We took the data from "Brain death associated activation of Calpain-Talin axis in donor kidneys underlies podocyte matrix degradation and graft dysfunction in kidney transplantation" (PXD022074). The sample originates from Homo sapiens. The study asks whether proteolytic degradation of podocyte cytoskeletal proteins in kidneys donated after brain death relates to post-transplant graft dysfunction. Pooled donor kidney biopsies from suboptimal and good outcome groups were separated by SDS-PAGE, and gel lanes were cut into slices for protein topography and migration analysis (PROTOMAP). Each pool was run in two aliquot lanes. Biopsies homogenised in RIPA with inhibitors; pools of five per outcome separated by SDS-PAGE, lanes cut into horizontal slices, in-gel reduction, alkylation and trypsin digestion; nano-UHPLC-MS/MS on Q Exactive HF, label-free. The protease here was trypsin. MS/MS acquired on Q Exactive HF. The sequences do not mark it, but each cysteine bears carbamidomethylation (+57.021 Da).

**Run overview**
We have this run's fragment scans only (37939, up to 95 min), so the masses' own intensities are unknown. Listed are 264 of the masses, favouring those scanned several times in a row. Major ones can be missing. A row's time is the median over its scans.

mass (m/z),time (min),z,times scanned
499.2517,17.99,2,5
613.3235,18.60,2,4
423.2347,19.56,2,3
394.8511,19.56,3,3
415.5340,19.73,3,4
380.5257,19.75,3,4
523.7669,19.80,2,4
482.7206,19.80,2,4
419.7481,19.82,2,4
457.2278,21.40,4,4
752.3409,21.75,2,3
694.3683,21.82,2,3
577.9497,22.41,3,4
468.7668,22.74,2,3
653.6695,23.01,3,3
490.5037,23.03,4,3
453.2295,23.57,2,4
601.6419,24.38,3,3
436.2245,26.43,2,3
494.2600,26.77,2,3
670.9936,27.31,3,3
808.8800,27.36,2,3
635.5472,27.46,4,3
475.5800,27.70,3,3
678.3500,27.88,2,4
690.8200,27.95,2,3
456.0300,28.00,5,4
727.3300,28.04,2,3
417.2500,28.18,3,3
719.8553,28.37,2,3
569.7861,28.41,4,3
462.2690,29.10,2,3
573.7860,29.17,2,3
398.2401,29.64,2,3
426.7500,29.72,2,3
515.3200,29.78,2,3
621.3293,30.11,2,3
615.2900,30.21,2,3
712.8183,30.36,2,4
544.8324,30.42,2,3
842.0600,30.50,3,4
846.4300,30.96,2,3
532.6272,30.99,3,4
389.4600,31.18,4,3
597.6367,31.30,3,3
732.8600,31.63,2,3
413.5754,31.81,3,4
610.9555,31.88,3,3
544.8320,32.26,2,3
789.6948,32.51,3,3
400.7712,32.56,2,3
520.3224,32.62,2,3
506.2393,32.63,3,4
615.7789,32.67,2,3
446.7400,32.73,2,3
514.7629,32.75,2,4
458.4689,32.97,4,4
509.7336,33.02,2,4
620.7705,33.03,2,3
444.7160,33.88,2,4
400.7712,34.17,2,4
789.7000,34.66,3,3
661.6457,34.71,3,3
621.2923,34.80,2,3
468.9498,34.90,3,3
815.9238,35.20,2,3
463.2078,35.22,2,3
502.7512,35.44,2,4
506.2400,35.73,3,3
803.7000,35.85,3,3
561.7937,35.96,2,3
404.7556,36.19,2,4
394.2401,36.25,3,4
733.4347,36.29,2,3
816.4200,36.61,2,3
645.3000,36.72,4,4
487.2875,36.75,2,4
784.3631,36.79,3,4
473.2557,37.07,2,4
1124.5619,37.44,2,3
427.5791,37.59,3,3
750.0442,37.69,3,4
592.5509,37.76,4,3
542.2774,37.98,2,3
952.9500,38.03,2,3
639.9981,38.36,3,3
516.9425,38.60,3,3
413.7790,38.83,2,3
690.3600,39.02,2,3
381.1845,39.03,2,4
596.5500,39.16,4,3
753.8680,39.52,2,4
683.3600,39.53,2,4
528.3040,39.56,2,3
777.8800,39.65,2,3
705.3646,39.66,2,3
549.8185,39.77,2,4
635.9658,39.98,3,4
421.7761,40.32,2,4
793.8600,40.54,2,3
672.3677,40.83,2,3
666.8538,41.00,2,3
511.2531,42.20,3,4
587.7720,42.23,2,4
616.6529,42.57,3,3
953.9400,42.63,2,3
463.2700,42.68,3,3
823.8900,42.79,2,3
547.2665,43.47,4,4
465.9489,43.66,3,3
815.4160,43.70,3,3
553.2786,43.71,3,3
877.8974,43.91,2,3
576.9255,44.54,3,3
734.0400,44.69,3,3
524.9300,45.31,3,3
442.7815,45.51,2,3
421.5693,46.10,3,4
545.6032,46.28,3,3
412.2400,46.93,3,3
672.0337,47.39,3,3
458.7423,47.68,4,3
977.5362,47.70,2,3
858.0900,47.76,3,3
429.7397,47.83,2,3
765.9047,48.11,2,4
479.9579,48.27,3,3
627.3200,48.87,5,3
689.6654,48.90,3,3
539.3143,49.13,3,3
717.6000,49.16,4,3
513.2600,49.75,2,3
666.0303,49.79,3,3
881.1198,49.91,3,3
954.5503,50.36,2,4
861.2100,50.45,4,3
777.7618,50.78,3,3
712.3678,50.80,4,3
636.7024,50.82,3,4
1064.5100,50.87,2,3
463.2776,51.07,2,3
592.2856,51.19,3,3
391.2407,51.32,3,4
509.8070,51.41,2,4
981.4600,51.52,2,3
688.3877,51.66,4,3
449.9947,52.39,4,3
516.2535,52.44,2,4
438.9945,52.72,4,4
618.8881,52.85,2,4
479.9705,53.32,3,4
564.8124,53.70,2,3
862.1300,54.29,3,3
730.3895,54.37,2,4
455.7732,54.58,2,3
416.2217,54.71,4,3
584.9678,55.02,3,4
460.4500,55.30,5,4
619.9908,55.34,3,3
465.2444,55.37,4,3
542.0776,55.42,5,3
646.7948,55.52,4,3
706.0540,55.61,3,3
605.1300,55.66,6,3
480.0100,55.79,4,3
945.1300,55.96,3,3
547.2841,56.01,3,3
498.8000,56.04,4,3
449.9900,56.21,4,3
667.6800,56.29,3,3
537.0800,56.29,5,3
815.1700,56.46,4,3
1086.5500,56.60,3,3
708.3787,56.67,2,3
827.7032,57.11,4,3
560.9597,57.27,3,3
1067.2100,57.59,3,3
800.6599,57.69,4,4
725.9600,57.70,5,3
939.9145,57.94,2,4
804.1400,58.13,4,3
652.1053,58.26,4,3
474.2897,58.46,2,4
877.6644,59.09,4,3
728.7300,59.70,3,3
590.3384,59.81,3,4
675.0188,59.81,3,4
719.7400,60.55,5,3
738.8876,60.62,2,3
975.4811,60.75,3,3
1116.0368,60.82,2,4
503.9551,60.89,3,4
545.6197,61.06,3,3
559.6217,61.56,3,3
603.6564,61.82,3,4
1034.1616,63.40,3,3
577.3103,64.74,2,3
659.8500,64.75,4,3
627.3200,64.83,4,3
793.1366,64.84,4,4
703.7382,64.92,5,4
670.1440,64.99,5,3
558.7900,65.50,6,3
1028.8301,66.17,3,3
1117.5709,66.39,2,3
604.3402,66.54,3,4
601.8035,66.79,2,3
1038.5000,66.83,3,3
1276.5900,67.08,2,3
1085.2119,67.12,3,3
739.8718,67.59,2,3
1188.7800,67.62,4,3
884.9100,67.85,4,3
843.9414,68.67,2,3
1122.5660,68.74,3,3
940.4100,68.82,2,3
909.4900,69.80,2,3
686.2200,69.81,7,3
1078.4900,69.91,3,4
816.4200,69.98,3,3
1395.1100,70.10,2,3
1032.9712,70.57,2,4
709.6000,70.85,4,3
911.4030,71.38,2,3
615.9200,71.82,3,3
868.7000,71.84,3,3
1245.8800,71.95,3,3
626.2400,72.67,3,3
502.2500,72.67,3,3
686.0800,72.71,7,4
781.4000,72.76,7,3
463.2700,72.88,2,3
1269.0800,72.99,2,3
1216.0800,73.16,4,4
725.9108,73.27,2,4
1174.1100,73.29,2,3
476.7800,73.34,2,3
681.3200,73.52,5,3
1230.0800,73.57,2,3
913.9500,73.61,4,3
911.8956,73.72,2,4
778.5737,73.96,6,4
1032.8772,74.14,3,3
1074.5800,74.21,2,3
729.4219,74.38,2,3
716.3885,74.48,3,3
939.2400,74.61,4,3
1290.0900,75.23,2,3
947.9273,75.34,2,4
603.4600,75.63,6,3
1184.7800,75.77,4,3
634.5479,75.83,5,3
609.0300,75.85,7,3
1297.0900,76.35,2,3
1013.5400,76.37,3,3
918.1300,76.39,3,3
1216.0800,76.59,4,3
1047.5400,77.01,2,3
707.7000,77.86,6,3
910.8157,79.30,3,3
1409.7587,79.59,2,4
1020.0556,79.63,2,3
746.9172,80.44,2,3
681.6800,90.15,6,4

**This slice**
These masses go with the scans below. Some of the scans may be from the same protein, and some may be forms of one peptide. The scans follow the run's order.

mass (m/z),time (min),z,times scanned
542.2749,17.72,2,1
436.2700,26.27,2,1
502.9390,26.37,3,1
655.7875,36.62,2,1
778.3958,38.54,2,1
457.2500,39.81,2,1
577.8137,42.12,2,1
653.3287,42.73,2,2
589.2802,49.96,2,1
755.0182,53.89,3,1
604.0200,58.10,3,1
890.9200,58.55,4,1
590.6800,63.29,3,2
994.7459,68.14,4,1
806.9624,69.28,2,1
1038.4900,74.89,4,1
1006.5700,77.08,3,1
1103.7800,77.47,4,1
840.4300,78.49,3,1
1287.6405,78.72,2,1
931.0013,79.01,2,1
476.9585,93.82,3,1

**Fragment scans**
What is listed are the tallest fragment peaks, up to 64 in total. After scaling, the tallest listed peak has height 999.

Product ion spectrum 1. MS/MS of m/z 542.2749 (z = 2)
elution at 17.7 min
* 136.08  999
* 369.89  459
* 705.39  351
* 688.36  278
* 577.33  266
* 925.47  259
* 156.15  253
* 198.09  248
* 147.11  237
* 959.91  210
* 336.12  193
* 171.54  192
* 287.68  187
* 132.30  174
Best match: ASGYQSSQKK
Confidence in the match: fairly confident
Interpreted peaks: immonium Y 136.08; y1 147.11; b3-H2O 198.09; y5 577.33; y6-NH3 688.36; y6 705.39; y8 925.47

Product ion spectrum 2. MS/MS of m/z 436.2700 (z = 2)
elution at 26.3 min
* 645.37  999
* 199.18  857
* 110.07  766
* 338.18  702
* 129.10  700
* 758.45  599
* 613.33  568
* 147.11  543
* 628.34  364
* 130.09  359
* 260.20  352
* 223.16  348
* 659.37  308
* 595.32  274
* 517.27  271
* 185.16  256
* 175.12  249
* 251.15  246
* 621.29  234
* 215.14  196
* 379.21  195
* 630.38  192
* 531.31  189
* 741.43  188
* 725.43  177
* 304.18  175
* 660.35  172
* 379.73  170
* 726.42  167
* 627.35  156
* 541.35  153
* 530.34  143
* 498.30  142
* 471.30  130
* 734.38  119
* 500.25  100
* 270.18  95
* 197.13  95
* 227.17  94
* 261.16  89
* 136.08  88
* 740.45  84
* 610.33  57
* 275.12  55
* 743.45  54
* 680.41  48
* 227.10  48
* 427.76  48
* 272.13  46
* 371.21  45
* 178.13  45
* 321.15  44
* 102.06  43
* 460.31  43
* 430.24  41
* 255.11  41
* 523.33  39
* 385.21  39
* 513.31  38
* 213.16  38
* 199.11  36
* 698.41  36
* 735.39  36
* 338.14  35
Best match: LIDRLNK
Confidence in the match: confident
Interpreted peaks: y1-H2O 129.10; y1-NH3 130.09; y1 147.11; a2 199.18; b2 227.17; y2 261.16; y6-NH3^2+ 371.21; y6^2+ 379.73; p-NH3^2+ 427.76; b4 498.30; y4-NH3 513.31; y4 530.34; y5-H2O 627.35; y5-NH3 628.34; y5 645.37; b6 725.43; y6-H2O 740.45; y6-NH3 741.43; y6 758.45

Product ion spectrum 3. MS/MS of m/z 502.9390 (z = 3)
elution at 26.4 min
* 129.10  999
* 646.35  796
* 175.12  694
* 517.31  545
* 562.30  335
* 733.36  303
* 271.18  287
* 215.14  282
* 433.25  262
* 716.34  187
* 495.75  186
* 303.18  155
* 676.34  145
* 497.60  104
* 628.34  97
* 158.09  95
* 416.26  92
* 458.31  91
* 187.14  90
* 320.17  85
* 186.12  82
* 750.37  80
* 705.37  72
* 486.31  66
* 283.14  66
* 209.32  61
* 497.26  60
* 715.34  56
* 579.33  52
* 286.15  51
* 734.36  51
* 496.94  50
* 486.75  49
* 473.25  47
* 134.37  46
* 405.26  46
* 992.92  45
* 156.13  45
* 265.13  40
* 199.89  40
Best match: RYLENGKETLQR
Confidence in the match: confident
Interpreted peaks: y1-NH3 158.09; y1 175.12; internal-GK 186.12; internal-TL-CO 187.14; internal-TL 215.14; y2-NH3 286.15; y2 303.18; b2 320.17; a3 405.26; y3 416.26; b3 433.25; b8-H2O^2+ 486.75; b8^2+ 495.75; p-H2O^3+ 496.94; p-NH3^3+ 497.26; p-NH3^3+ isotope 497.60; y4 517.31; b4 562.30; y5-H2O 628.34; y5 646.35; b5 676.34; a6 705.37; b6-NH3 716.34; b6 733.36

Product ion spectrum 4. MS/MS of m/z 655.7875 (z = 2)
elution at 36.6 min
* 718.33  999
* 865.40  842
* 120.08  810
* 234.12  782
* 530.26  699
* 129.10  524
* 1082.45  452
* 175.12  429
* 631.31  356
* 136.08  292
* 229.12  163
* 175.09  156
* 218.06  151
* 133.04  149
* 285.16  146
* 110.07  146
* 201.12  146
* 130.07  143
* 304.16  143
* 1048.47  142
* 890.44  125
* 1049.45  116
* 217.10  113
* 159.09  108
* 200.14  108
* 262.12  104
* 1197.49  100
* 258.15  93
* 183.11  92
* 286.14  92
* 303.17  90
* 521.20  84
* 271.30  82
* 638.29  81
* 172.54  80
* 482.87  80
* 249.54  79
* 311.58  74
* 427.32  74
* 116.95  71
Best match: LDGCFSTPEER
Confidence in the match: confident
Interpreted peaks: immonium F 120.08; immonium C(cam) 133.04; y1 175.12; a2 201.12; internal-GC 218.06; b2 229.12; a3 258.15; b3 286.14; y2 304.16; y4 530.26; y5 631.31; y6 718.33; y7 865.40; y9 1082.45; y10 1197.49

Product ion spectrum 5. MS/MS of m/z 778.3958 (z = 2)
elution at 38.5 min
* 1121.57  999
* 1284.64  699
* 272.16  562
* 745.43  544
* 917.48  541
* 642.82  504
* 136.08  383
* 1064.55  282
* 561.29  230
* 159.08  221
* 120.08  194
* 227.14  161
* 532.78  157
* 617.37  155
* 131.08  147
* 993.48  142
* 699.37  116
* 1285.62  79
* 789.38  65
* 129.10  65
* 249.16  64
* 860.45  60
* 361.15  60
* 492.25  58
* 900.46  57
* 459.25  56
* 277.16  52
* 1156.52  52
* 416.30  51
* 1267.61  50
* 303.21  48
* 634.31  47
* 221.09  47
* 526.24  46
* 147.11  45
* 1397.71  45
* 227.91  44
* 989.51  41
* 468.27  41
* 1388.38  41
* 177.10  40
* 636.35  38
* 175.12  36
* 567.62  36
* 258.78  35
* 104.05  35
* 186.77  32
Best match: SAIYGFGDQSNLRK
Confidence in the match: confident
Interpreted peaks: immonium F 120.08; y1-H2O 129.10; a2 131.08; immonium Y 136.08; y1 147.11; b2 159.08; internal-YG 221.09; internal-IY-CO 249.16; b3 272.16; internal-IY 277.16; y2 303.21; y3 416.30; y8^2+ 459.25; b5 492.25; y9^2+ 532.78; y10^2+ 561.29; y5 617.37; y11-NH3^2+ 634.31; y11^2+ 642.82; y12^2+ 699.37; y6 745.43; y7 860.45; y8-NH3 900.46; y8 917.48; y9 1064.55; y10 1121.57; y11-NH3 1267.61; y11 1284.64; y12 1397.71

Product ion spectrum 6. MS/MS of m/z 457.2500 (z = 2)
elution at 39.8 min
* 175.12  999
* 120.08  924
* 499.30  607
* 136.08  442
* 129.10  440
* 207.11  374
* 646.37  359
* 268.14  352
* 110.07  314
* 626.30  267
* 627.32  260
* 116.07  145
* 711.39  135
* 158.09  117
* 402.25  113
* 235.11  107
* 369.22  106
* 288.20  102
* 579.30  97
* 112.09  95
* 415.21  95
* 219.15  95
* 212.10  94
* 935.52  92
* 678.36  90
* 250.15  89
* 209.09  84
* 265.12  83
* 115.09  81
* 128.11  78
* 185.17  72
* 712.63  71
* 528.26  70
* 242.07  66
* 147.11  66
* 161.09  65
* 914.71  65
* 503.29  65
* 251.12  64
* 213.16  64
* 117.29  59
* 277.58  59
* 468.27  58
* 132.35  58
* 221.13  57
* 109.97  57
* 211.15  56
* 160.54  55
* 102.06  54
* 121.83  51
Best match: [Gln->pyro-Glu]-QRFPNIR
Confidence in the match: fairly confident
Interpreted peaks: immonium R-NH3 112.09; immonium F 120.08; y1-NH3 158.09; y1 175.12; internal-PN 212.10; y4^2+ 250.15; b2-NH3 251.12; b2 268.14; y2 288.20; y3 402.25; b3 415.21; y4 499.30; b5 626.30; y5 646.37

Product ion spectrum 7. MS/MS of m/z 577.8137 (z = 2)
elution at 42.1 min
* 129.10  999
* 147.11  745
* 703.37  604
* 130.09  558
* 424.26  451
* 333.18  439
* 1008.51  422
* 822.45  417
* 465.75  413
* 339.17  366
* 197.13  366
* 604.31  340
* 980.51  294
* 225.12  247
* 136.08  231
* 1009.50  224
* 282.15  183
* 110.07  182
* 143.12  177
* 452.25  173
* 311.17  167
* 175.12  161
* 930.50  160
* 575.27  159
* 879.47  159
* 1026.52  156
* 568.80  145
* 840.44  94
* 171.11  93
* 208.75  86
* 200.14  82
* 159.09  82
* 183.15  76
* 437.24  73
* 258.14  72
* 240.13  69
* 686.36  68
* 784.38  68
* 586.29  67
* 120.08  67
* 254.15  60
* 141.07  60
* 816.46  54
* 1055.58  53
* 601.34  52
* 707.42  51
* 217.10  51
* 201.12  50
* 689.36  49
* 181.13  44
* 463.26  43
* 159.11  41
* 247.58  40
Best match: [Gln->pyro-Glu]-QLGGIVRDGEK
Confidence in the match: confident
Interpreted peaks: y1-H2O 129.10; y1-NH3 130.09; internal-LG-CO 143.12; y1 147.11; internal-LG 171.11; a2 197.13; b2 225.12; a3 254.15; y2-H2O 258.14; b3 282.15; a4 311.17; y3 333.18; b4 339.17; a5 424.26; y8^2+ 437.24; b5 452.25; y9^2+ 465.75; p-H2O^2+ 568.80; y5-H2O 586.29; y5 604.31; y6 703.37; b7 707.42; y7 816.46; b8 822.45; b9 879.47; y9 930.50; b10 1008.51

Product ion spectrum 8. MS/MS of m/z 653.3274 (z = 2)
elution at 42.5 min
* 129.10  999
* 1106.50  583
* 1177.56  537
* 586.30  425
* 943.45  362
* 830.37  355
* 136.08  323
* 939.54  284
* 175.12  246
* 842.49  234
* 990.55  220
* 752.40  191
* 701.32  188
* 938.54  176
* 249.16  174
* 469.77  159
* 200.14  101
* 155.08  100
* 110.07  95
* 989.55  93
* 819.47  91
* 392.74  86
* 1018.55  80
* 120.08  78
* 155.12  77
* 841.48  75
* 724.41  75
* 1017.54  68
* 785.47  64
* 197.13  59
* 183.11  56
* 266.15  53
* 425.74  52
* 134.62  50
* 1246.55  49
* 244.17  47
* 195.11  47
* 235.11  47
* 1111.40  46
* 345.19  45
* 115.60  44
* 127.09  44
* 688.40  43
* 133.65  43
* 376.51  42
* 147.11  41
Best match: KAYLEDFYTR
Confidence in the match: confident
Interpreted peaks: immonium F 120.08; immonium Y 136.08; y1 175.12; b2-NH3 183.11; b2 200.14; internal-AY 235.11; b3-H2O 345.19; y4 586.30; y5 701.32; y6 830.37; y7 943.45; y8 1106.50; y9 1177.56

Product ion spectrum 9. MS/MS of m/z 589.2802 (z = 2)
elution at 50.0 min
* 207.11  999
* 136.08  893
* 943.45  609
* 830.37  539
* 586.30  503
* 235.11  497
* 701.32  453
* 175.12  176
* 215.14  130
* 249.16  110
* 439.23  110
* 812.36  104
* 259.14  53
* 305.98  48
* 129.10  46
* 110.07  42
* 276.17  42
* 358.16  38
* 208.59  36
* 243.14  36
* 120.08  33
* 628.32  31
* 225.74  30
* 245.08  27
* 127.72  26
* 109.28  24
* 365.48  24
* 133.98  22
Compared with scan 8, the neutral mass is about 128.09 Da lighter. Shared peaks include that scan's y1, y4, y5, y6 and y7.
Best match: AYLEDFYTR
Confidence in the match: confident
Interpreted peaks: immonium F 120.08; immonium Y 136.08; y1 175.12; a2 207.11; internal-LE-CO 215.14; b2 235.11; internal-LE 243.14; internal-ED 245.08; y2-NH3 259.14; y2 276.17; internal-LED 358.16; y3 439.23; y4 586.30; y5 701.32; y6-H2O 812.36; y6 830.37; y7 943.45

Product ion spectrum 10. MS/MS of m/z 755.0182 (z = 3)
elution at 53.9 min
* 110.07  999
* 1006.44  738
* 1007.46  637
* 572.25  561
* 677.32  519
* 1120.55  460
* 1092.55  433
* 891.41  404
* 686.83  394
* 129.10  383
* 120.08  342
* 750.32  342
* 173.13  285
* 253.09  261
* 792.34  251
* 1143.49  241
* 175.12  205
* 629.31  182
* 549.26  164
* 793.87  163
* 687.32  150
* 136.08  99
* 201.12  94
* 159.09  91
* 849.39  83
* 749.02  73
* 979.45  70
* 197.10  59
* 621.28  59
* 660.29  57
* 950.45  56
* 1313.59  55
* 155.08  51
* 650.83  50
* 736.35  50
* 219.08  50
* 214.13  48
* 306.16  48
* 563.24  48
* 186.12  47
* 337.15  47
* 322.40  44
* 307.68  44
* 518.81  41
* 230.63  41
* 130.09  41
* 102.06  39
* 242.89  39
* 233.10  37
Best match: GREMFEVTGLHDVDQGWMR
Confidence in the match: confident
Interpreted peaks: immonium E 102.06; immonium H 110.07; immonium F 120.08; immonium W 159.09; internal-VT-CO 173.13; y1 175.12; b2-NH3 197.10; internal-VT 201.12; b2 214.13; internal-HD 253.09; y2 306.16; y4 549.26; y9-H2O^2+ 563.24; y9^2+ 572.25; b5 621.28; b11^2+ 629.31; y5-NH3 660.29; y5 677.32; b12^2+ 686.83; b13^2+ 736.35; p-H2O^3+ 749.02; b6 750.32; y6 792.34; b14^2+ 793.87; b7 849.39; y7 891.41; b8 950.45; b17^2+ 979.45; y8 1006.44; b9 1007.46; a10 1092.55; b10 1120.55; y9 1143.49; y11 1313.59

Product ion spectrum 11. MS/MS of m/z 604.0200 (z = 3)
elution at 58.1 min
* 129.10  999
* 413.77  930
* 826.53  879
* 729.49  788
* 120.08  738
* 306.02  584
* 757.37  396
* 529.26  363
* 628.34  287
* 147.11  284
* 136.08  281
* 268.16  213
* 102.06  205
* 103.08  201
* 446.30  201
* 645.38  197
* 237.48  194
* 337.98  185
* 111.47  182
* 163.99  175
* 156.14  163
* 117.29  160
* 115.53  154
Best match: DGEKVVEINPGLLVTVK
Confidence in the match: fairly confident
Interpreted peaks: immonium E 102.06; y1-H2O 129.10; y1 147.11; internal-PGL 268.16; y8^2+ 413.77; y4 446.30; b5 529.26; b6 628.34; y7 729.49; b7 757.37; y8 826.53

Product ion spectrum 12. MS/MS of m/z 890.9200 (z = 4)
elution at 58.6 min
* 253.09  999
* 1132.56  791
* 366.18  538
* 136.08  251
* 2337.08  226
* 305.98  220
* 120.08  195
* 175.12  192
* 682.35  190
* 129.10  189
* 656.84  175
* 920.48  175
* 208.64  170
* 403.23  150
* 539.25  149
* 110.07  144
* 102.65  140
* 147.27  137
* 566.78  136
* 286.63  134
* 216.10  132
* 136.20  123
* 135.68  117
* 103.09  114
Best match: DHLPDLKPEPAVIESCM[Oxidation]YTNTPDEQFILDR with an M+1 precursor
Confidence in the match: doubtful
Alternative assignments: DHLPDLKPEPAVIESCM[Oxidation]YTN[Deamidated]TPDEQFILDR - doubtful
Deamidation and a 13C precursor both add about 1 Da.
Interpreted peaks for the leading candidate: immonium H 110.07; immonium F 120.08; immonium Y 136.08; y1 175.12; internal-TN 216.10; b2 253.09; b3 366.18; y3 403.23; y9^2+ 566.78; b12^2+ 656.84; y7 920.48; y9 1132.56

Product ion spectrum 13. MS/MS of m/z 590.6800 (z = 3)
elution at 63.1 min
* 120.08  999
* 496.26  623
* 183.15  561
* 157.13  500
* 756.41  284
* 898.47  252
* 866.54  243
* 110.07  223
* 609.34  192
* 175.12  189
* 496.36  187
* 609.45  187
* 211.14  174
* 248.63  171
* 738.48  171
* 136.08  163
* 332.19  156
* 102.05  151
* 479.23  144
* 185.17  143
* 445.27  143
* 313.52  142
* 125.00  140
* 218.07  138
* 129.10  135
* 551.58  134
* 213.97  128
Best match: RILLLEQFFLPHSR with an M+1 precursor
Confidence in the match: confident
Interpreted peaks: immonium E 102.05; immonium H 110.07; immonium F 120.08; y1 175.12; internal-LP-CO 183.15; internal-LP 211.14; y4^2+ 248.63; y4-NH3 479.23; y4 496.26; b4 496.36; y5 609.34; b5 609.45; b6 738.48; y6 756.41; b7 866.54

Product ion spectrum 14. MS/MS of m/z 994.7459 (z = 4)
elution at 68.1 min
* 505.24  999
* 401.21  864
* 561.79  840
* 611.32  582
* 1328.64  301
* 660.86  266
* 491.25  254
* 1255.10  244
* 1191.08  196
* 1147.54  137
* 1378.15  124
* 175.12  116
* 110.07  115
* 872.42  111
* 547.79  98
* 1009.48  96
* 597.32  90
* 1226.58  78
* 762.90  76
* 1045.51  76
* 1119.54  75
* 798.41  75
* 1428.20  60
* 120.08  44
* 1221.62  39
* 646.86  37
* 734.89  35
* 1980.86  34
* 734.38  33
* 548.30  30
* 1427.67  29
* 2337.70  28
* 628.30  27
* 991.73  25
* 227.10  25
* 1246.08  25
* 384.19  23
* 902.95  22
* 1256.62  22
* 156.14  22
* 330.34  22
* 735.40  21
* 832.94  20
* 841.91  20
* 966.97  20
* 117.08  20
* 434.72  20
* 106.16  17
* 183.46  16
Best match: [Acetyl]-ATEQRPFHLVVFGASGFTGQFVTEEVAREQVDPER
Confidence in the match: fairly confident
Interpreted peaks: immonium H 110.07; immonium F 120.08; y1 175.12; internal-PE 227.10; y3-NH3 384.19; y3 401.21; b8^2+ 505.24; b9^2+ 561.79; b10^2+ 611.32; b5 628.30; b11^2+ 660.86; b12^2+ 734.38; b12^2+ isotope 734.89; b13^2+ 762.90; b14^2+ 798.41; b15-H2O^2+ 832.94; b7 872.42; b8 1009.48; y18^2+ 1045.51; y20^2+ 1147.54; y21^2+ 1191.08; b10 1221.62; y22^2+ 1226.58; y23-H2O^2+ 1246.08; y23^2+ 1255.10; y24^2+ 1328.64; y25^2+ 1378.15

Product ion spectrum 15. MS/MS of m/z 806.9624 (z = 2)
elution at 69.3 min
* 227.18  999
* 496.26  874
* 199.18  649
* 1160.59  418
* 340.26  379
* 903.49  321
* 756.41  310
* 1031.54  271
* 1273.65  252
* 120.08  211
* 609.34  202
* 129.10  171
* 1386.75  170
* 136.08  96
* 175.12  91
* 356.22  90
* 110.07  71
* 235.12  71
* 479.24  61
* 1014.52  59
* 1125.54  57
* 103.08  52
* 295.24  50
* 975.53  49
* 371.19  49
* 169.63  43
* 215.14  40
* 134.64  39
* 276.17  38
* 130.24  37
Best match: ILLLEQFFLPHSR
Confidence in the match: confident
Interpreted peaks: immonium H 110.07; immonium F 120.08; y1 175.12; a2 199.18; b2 227.18; internal-PH 235.12; b3 340.26; internal-LLE 356.22; internal-LEQ 371.19; y4-NH3 479.24; y4 496.26; y5 609.34; y6 756.41; y7 903.49; y8-NH3 1014.52; y8 1031.54; y9 1160.59; y10 1273.65; y11 1386.75

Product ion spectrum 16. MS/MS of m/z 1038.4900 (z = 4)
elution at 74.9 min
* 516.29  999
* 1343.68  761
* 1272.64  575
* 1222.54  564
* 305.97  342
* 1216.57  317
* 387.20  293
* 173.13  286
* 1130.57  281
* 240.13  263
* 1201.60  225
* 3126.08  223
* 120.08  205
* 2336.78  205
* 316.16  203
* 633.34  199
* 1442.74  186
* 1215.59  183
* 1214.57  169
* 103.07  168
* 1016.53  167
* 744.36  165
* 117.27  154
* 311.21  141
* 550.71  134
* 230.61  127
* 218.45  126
Best match: unknown

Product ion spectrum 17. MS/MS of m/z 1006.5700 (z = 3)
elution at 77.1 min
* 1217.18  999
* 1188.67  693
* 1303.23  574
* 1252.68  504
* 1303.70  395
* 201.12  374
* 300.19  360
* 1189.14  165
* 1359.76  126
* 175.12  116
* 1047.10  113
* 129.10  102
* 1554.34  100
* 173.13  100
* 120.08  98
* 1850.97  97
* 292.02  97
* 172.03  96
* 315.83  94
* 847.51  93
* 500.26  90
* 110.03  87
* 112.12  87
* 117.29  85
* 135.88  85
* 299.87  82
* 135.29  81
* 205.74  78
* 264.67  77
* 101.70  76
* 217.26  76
Best match: SLVITAGPWTNQLLRPLGIEMPLQTLR
Confidence in the match: fairly confident
Interpreted peaks: a2 173.13; y1 175.12; b2 201.12; b3 300.19; y18^2+ 1047.10; y20^2+ 1188.67; y21^2+ 1217.18; y22^2+ 1252.68; y23^2+ 1303.23; y24^2+ 1359.76

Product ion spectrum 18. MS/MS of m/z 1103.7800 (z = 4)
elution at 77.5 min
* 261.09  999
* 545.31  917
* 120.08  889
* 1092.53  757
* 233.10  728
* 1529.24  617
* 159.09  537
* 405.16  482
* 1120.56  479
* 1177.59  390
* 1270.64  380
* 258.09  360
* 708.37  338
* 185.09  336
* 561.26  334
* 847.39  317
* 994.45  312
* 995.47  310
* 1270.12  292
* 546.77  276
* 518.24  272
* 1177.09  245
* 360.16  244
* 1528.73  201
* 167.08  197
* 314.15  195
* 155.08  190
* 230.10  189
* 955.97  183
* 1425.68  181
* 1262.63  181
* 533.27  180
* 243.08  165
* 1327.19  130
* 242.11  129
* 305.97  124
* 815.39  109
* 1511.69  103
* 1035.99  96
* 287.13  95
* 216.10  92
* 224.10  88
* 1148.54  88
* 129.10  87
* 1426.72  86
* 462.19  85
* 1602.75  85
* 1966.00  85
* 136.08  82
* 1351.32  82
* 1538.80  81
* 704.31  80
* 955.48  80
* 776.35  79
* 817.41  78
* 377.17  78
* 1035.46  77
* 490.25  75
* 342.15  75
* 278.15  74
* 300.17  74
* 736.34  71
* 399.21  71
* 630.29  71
Best match: EMVPGSYGVSQAFPCFLWLGLCPHHIYGLPTGEYPGLMK with an M+3 precursor
Confidence in the match: leaning
Alternative assignments: EMVPGSYGVSQ[Deamidated]AFPCFLWLGLCPHHIYGLPTGEYPGLMK with an M+2 precursor - doubtful
Deamidation and a 13C precursor both add about 1 Da.
Interpreted peaks for the leading candidate: immonium F 120.08; y1-H2O 129.10; immonium Y 136.08; internal-PG 155.08; immonium W 159.09; internal-SQ 216.10; internal-PC-CO 230.10; a2 233.10; b2-H2O 243.08; internal-PC 258.09; b2 261.09; y2 278.15; internal-SQA 287.13; internal-LW 300.17; b3-H2O 342.15; b3 360.16; internal-PGLM 399.21; internal-FPC 405.16; internal-PGSYG 462.19; internal-PCFL 518.24; y5 545.31; y10^2+ 546.77; internal-PGSYGV 561.26; y6 708.37; internal-PCFLWL 817.41; y17^2+ 955.48; y9 995.47; y10 1092.53; y20^2+ 1120.56; y21^2+ 1177.09; y21^2+ isotope 1177.59; y12 1262.63; y22^2+ 1270.12; y13 1425.68; y26^2+ 1528.73; y26^2+ isotope 1529.24; y14 1538.80; b28^2+ 1602.75

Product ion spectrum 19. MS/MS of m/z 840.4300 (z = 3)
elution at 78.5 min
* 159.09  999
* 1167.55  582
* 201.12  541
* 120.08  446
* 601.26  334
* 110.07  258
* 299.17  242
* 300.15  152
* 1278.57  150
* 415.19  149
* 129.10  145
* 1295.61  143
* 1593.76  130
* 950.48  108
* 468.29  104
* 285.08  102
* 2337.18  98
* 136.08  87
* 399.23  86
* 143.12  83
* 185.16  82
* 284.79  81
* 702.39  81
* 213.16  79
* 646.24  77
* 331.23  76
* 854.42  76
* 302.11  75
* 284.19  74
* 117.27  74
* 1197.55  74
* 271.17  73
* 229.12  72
Best match: DLWDAIVIGAGIQGCFTAYHLAK
Confidence in the match: fairly confident
Interpreted peaks: immonium H 110.07; immonium F 120.08; y1-H2O 129.10; immonium Y 136.08; immonium W 159.09; internal-IV-CO 185.16; a2 201.12; internal-IV 213.16; b2 229.12; internal-AIV 284.19; internal-GIQ 299.17; internal-DAI 300.15; internal-WD 302.11; y3 331.23; y4 468.29; b5 601.26; y6 702.39; y10 1167.55; y11-NH3 1278.57; y11 1295.61; y15 1593.76

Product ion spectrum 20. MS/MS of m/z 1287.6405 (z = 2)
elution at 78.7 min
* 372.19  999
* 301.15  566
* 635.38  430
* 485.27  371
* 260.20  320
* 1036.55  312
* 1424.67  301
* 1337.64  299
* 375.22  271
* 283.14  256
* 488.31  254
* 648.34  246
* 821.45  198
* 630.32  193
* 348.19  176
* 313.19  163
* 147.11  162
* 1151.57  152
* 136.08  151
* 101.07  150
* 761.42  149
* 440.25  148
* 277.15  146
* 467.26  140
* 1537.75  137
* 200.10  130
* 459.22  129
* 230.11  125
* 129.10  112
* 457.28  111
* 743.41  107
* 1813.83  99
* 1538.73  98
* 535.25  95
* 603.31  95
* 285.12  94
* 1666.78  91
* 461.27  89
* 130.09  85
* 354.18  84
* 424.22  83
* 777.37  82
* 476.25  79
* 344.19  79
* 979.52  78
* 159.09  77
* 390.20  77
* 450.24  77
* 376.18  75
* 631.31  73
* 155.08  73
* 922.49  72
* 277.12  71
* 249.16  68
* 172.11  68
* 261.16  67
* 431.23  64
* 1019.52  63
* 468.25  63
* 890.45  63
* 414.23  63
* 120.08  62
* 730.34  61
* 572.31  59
Best match: ATQAIYLFELSGEDGGTWFLDLK
Confidence in the match: confident
Interpreted peaks: immonium Q 101.07; immonium F 120.08; y1-H2O 129.10; y1-NH3 130.09; immonium Y 136.08; y1 147.11; b2-H2O 155.08; immonium W 159.09; internal-QA-CO 172.11; internal-QA 200.10; internal-TQ 230.11; internal-IY-CO 249.16; y2 260.20; internal-LF 261.16; internal-FE 277.12; internal-IY 277.15; b3-H2O 283.14; b3 301.15; internal-QAI 313.19; a4 344.19; internal-AIY 348.19; b4-H2O 354.18; b4 372.19; y3 375.22; internal-FLD 376.18; internal-LFE 390.20; internal-TQAI 414.23; internal-YLF 424.22; a5 457.28; internal-AIYL 461.27; b5-H2O 467.26; b5-NH3 468.25; internal-QAIY 476.25; b5 485.27; y4 488.31; b6-H2O 630.32; b6-NH3 631.31; y5 635.38; b6 648.34; b7-H2O 743.41; b7 761.42; y6 821.45; y7 922.49; y8 979.52; b9-H2O 1019.52; y9 1036.55; y10 1151.57; y12 1337.64; y13 1424.67; y14 1537.75; b14 1538.73; y15 1666.78

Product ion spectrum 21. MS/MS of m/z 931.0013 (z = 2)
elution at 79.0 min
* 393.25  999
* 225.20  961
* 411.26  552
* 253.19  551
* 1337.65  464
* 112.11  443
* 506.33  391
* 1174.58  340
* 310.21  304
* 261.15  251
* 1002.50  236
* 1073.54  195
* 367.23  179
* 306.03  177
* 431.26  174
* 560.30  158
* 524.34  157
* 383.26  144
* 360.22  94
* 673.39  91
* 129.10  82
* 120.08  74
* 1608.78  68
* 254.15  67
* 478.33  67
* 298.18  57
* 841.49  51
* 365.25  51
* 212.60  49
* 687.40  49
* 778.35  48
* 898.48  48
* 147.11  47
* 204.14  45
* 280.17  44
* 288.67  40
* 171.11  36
Best match: [Delta:H(2)C(2)]-LLGTIYTAAEEIEAVGGK
Confidence in the match: fairly confident
Interpreted peaks: a1 112.11; y1-H2O 129.10; y1 147.11; internal-LG 171.11; y2 204.14; a2 225.20; b2 253.19; y3 261.15; b3 310.21; y4 360.22; a4 383.26; b4-H2O 393.25; b4 411.26; y5 431.26; b5-H2O 506.33; b5 524.34; y6 560.30; y7 673.39; b6 687.40; b8-H2O 841.49; y10 1002.50; y11 1073.54; y12 1174.58; y13 1337.65; y16 1608.78

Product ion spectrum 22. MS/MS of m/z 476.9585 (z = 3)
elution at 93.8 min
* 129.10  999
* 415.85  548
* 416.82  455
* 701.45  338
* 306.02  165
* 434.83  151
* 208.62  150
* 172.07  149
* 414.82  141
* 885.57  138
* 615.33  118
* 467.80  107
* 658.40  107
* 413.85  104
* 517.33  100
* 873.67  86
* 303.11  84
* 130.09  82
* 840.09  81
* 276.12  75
Best match: IKGNMALAIKLEK
Confidence in the match: fairly confident
Interpreted peaks: y1-H2O 129.10; y1-NH3 130.09; internal-GNM 303.11; y4 517.33; b6 615.33; y12^2+ 658.40; y6 701.45; y8 885.57

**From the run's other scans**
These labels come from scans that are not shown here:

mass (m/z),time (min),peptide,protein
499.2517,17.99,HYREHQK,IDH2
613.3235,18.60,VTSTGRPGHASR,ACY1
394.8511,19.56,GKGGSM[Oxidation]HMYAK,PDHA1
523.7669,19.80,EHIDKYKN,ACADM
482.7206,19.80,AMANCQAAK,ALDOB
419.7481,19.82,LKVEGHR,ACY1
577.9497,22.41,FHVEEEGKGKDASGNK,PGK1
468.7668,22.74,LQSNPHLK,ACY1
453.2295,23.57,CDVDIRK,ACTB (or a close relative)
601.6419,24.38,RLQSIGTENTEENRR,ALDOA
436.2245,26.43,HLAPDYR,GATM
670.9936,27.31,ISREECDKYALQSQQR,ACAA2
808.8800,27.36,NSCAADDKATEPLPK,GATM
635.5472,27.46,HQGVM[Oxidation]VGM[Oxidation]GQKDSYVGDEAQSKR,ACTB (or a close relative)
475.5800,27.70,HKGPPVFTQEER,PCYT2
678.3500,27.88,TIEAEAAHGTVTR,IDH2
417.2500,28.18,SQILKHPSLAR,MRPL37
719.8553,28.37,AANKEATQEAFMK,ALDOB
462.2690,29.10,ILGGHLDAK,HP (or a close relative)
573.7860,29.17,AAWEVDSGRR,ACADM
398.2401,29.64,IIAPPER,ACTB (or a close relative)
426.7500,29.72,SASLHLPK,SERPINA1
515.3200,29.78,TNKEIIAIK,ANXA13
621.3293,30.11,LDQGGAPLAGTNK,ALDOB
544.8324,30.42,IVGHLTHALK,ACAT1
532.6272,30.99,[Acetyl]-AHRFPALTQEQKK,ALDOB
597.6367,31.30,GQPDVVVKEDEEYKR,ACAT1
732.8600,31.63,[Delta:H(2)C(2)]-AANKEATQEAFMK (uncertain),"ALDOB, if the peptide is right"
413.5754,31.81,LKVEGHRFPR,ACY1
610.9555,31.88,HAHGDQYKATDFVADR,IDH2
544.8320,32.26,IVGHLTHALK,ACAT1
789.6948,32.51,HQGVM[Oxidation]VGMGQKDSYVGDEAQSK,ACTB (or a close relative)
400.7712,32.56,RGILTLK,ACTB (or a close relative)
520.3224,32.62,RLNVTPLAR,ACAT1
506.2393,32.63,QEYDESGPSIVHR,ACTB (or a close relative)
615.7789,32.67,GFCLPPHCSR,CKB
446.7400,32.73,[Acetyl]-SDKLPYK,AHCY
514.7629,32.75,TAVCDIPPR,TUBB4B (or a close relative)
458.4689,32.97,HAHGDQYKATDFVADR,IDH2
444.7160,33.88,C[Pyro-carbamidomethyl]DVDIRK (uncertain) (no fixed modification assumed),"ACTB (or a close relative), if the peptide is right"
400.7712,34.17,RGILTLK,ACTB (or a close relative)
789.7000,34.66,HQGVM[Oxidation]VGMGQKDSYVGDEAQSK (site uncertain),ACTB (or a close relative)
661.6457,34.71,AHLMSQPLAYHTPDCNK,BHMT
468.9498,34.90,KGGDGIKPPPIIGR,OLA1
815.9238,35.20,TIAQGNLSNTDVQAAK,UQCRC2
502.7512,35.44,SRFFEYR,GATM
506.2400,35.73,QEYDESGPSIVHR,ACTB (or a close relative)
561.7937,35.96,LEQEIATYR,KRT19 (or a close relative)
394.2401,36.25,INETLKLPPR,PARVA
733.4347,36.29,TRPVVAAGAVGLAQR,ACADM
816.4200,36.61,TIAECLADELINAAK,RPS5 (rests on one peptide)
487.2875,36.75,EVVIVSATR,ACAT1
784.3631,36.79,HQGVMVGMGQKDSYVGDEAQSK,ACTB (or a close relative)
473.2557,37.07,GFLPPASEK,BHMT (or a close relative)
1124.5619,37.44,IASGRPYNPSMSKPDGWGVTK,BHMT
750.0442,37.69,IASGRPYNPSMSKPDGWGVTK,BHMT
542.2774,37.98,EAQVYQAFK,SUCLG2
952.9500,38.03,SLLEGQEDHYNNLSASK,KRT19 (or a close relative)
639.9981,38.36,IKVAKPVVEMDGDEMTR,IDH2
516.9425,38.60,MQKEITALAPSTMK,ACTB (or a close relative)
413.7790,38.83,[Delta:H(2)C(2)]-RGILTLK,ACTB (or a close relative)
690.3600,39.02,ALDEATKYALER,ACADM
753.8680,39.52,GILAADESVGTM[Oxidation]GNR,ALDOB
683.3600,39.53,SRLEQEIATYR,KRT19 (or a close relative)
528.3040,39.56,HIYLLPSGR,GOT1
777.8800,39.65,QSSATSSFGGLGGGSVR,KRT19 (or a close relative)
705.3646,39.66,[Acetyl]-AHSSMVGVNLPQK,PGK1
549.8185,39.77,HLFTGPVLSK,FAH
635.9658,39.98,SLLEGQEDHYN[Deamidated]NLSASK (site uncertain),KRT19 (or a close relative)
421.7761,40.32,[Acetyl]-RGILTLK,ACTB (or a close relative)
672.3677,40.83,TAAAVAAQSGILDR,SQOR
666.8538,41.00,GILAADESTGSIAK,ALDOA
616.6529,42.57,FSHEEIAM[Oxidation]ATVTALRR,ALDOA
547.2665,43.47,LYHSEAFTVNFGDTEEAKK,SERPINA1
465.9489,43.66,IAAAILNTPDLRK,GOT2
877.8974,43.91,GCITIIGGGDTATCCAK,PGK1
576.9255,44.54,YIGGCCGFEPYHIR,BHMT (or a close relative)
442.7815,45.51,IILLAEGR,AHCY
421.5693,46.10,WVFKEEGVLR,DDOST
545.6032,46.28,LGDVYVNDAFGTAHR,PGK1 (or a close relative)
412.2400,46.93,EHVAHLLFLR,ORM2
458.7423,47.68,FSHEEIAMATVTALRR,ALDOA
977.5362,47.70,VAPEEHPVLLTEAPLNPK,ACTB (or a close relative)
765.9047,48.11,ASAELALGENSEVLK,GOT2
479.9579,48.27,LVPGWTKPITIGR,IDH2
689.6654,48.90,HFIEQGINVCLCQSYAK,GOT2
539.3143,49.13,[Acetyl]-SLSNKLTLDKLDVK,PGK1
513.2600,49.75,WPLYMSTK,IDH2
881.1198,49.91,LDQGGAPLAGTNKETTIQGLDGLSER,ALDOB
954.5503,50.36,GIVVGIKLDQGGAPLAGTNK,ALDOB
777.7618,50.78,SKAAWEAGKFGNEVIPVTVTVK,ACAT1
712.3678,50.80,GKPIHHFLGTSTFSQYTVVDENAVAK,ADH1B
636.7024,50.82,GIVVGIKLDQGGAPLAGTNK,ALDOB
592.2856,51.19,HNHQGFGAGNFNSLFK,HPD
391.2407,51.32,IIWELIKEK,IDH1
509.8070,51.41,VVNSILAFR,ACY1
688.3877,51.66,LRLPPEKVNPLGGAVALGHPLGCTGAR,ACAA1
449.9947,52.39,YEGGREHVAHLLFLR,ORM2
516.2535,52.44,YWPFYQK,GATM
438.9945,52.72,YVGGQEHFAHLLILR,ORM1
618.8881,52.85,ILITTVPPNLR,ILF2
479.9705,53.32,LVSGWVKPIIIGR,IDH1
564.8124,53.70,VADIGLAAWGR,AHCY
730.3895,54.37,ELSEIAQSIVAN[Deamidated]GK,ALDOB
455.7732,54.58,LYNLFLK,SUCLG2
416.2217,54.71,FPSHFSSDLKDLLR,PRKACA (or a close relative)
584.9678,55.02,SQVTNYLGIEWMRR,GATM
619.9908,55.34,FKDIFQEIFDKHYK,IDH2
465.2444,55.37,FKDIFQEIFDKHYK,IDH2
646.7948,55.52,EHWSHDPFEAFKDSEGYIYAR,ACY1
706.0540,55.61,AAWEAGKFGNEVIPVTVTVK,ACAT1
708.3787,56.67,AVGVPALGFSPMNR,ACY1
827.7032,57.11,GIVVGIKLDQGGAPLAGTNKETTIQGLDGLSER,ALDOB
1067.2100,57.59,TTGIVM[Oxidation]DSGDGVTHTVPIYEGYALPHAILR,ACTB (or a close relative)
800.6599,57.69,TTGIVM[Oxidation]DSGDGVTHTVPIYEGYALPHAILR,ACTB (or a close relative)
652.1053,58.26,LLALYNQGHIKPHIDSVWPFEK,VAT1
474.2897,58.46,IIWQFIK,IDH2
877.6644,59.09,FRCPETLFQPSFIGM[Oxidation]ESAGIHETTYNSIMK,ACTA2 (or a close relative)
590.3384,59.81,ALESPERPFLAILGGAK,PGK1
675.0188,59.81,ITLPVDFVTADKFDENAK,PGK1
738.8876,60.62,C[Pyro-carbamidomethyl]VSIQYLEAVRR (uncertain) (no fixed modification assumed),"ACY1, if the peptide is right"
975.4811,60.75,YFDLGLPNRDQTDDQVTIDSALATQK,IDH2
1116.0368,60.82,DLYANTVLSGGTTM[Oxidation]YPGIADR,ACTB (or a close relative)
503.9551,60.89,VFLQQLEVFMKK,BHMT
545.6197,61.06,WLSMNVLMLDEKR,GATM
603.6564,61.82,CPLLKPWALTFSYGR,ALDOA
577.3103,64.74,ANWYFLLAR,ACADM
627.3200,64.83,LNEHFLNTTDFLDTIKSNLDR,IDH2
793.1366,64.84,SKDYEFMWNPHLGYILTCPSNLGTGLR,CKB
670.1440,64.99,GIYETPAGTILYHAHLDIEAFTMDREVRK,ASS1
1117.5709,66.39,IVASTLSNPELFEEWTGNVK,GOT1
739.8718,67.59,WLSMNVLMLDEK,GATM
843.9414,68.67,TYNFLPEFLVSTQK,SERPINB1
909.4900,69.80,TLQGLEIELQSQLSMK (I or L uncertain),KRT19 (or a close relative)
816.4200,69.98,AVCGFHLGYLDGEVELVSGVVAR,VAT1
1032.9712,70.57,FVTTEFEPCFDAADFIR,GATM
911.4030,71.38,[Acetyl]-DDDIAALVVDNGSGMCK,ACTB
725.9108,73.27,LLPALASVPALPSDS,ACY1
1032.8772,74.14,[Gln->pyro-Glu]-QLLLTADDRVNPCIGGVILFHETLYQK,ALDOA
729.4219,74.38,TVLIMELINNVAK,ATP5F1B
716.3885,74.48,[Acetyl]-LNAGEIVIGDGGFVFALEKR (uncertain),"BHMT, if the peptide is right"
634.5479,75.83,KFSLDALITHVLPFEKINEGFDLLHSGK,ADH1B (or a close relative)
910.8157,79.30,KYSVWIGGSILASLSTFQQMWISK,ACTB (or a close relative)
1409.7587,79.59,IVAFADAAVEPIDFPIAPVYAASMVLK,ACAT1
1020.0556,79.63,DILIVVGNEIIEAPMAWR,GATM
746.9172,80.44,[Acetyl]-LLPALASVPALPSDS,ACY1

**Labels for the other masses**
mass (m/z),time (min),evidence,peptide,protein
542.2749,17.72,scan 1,ASGYQSSQKK,HDGF
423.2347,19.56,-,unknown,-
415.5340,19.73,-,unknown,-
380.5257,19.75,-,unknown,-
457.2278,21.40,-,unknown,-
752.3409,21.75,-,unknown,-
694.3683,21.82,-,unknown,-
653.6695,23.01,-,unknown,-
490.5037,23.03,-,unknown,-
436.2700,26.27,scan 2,LIDRLNK,SCCPDH
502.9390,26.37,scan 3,RYLENGKETLQR,HLA-A (or a close relative)
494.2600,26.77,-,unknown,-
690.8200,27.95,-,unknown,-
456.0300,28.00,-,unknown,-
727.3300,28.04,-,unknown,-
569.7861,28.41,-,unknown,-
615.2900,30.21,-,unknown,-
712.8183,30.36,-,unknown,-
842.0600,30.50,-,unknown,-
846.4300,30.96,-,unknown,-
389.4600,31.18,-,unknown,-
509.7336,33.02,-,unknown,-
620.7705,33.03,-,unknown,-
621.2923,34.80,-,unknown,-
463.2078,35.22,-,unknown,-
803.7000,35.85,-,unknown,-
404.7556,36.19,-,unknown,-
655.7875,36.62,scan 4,LDGCFSTPEER,NAGA
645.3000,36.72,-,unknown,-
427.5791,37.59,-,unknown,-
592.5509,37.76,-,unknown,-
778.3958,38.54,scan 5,SAIYGFGDQSNLRK,SCCPDH
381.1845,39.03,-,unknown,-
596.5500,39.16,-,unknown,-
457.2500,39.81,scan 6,[Gln->pyro-Glu]-QRFPNIR,PIPOX
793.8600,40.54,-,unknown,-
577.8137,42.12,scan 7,[Gln->pyro-Glu]-QLGGIVRDGEK,PIPOX
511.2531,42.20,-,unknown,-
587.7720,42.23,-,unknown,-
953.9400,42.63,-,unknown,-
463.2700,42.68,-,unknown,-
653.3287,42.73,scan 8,KAYLEDFYTR,PIPOX
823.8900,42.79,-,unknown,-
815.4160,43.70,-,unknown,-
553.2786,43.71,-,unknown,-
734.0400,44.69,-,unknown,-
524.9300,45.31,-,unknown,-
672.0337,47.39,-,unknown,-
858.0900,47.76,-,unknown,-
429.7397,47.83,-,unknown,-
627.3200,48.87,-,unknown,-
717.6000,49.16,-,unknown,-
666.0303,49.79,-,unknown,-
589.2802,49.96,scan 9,AYLEDFYTR,PIPOX
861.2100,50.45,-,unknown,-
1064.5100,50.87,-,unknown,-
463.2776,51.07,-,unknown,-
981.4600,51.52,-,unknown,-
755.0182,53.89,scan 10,GREMFEVTGLHDVDQGWMR,CHID1
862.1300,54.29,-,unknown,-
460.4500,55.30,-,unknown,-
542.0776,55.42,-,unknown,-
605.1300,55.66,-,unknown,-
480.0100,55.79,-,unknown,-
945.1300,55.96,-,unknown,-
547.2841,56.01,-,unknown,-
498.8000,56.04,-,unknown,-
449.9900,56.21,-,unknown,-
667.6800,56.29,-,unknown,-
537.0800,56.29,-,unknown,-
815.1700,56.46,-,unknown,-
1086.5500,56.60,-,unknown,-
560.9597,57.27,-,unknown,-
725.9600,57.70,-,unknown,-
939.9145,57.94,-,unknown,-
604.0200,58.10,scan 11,DGEKVVEINPGLLVTVK,PIPOX
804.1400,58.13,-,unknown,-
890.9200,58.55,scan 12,DHLPDLKPEPAVIESCM[Oxidation]YTNTPDEQFILDR with an M+1 precursor (only a guess),"PIPOX, if the peptide is right"
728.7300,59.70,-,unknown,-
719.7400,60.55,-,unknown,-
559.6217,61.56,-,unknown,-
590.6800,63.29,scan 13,RILLLEQFFLPHSR with an M+1 precursor,PIPOX
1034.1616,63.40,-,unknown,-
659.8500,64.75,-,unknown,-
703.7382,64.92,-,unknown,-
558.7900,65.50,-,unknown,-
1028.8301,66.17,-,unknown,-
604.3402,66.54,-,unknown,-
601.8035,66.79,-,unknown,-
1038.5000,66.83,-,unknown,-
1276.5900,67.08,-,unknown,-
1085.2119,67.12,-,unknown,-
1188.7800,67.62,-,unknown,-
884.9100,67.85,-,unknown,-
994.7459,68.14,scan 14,[Acetyl]-ATEQRPFHLVVFGASGFTGQFVTEEVAREQVDPER,SCCPDH
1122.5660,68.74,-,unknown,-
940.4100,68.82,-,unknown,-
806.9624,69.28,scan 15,ILLLEQFFLPHSR,PIPOX
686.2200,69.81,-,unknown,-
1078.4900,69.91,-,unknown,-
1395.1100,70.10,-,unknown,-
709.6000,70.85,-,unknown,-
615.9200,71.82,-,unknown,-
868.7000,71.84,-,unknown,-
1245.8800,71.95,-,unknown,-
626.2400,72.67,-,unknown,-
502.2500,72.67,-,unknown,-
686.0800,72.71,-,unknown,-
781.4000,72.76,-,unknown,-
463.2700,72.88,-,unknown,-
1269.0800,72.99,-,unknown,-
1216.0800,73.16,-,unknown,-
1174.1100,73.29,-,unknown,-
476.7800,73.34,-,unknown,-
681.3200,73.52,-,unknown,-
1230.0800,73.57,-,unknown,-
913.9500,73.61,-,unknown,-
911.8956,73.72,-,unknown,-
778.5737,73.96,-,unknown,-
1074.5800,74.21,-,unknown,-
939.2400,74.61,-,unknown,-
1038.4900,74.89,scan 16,unknown,-
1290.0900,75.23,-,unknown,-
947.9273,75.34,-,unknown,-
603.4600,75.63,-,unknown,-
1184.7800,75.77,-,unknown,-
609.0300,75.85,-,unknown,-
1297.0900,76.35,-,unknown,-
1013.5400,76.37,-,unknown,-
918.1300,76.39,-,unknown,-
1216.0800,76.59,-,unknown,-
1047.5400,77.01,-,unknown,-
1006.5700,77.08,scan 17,SLVITAGPWTNQLLRPLGIEMPLQTLR,PIPOX
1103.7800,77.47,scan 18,EMVPGSYGVSQAFPCFLWLGLCPHHIYGLPTGEYPGLMK with an M+3 precursor (uncertain),PIPOX
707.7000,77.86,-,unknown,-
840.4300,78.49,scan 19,DLWDAIVIGAGIQGCFTAYHLAK,PIPOX
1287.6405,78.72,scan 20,ATQAIYLFELSGEDGGTWFLDLK,HSDL2
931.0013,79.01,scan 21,[Delta:H(2)C(2)]-LLGTIYTAAEEIEAVGGK,HSDL2
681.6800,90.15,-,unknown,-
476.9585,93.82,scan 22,IKGNMALAIKLEK,HSDL2

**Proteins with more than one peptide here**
- Scans 2, 5 and 14: 3 peptides of Saccharopine dehydrogenase-like oxidoreductase (SCCPDH, Q8NBX0). These scans cover residues 2-36, 199-212 and 410-416 of its 429 residues.
- Scans 6, 7, 8, 9, 11, 13, 15, 17, 18 and 19: 10 peptides of Peroxisomal sarcosine oxidase (PIPOX, Q9P0Z9). These scans cover residues 6-28, 32-45, 57-66, 127-133, 164-187, 197-223 and 231-269 of its 390 residues. Scan 12 may belong here too.
- Scans 20, 21 and 22: 3 peptides of Hydroxysteroid dehydrogenase-like protein 2 (HSDL2, Q6YN16). These scans cover residues 50-67, 328-350 and 397-409 of its 418 residues.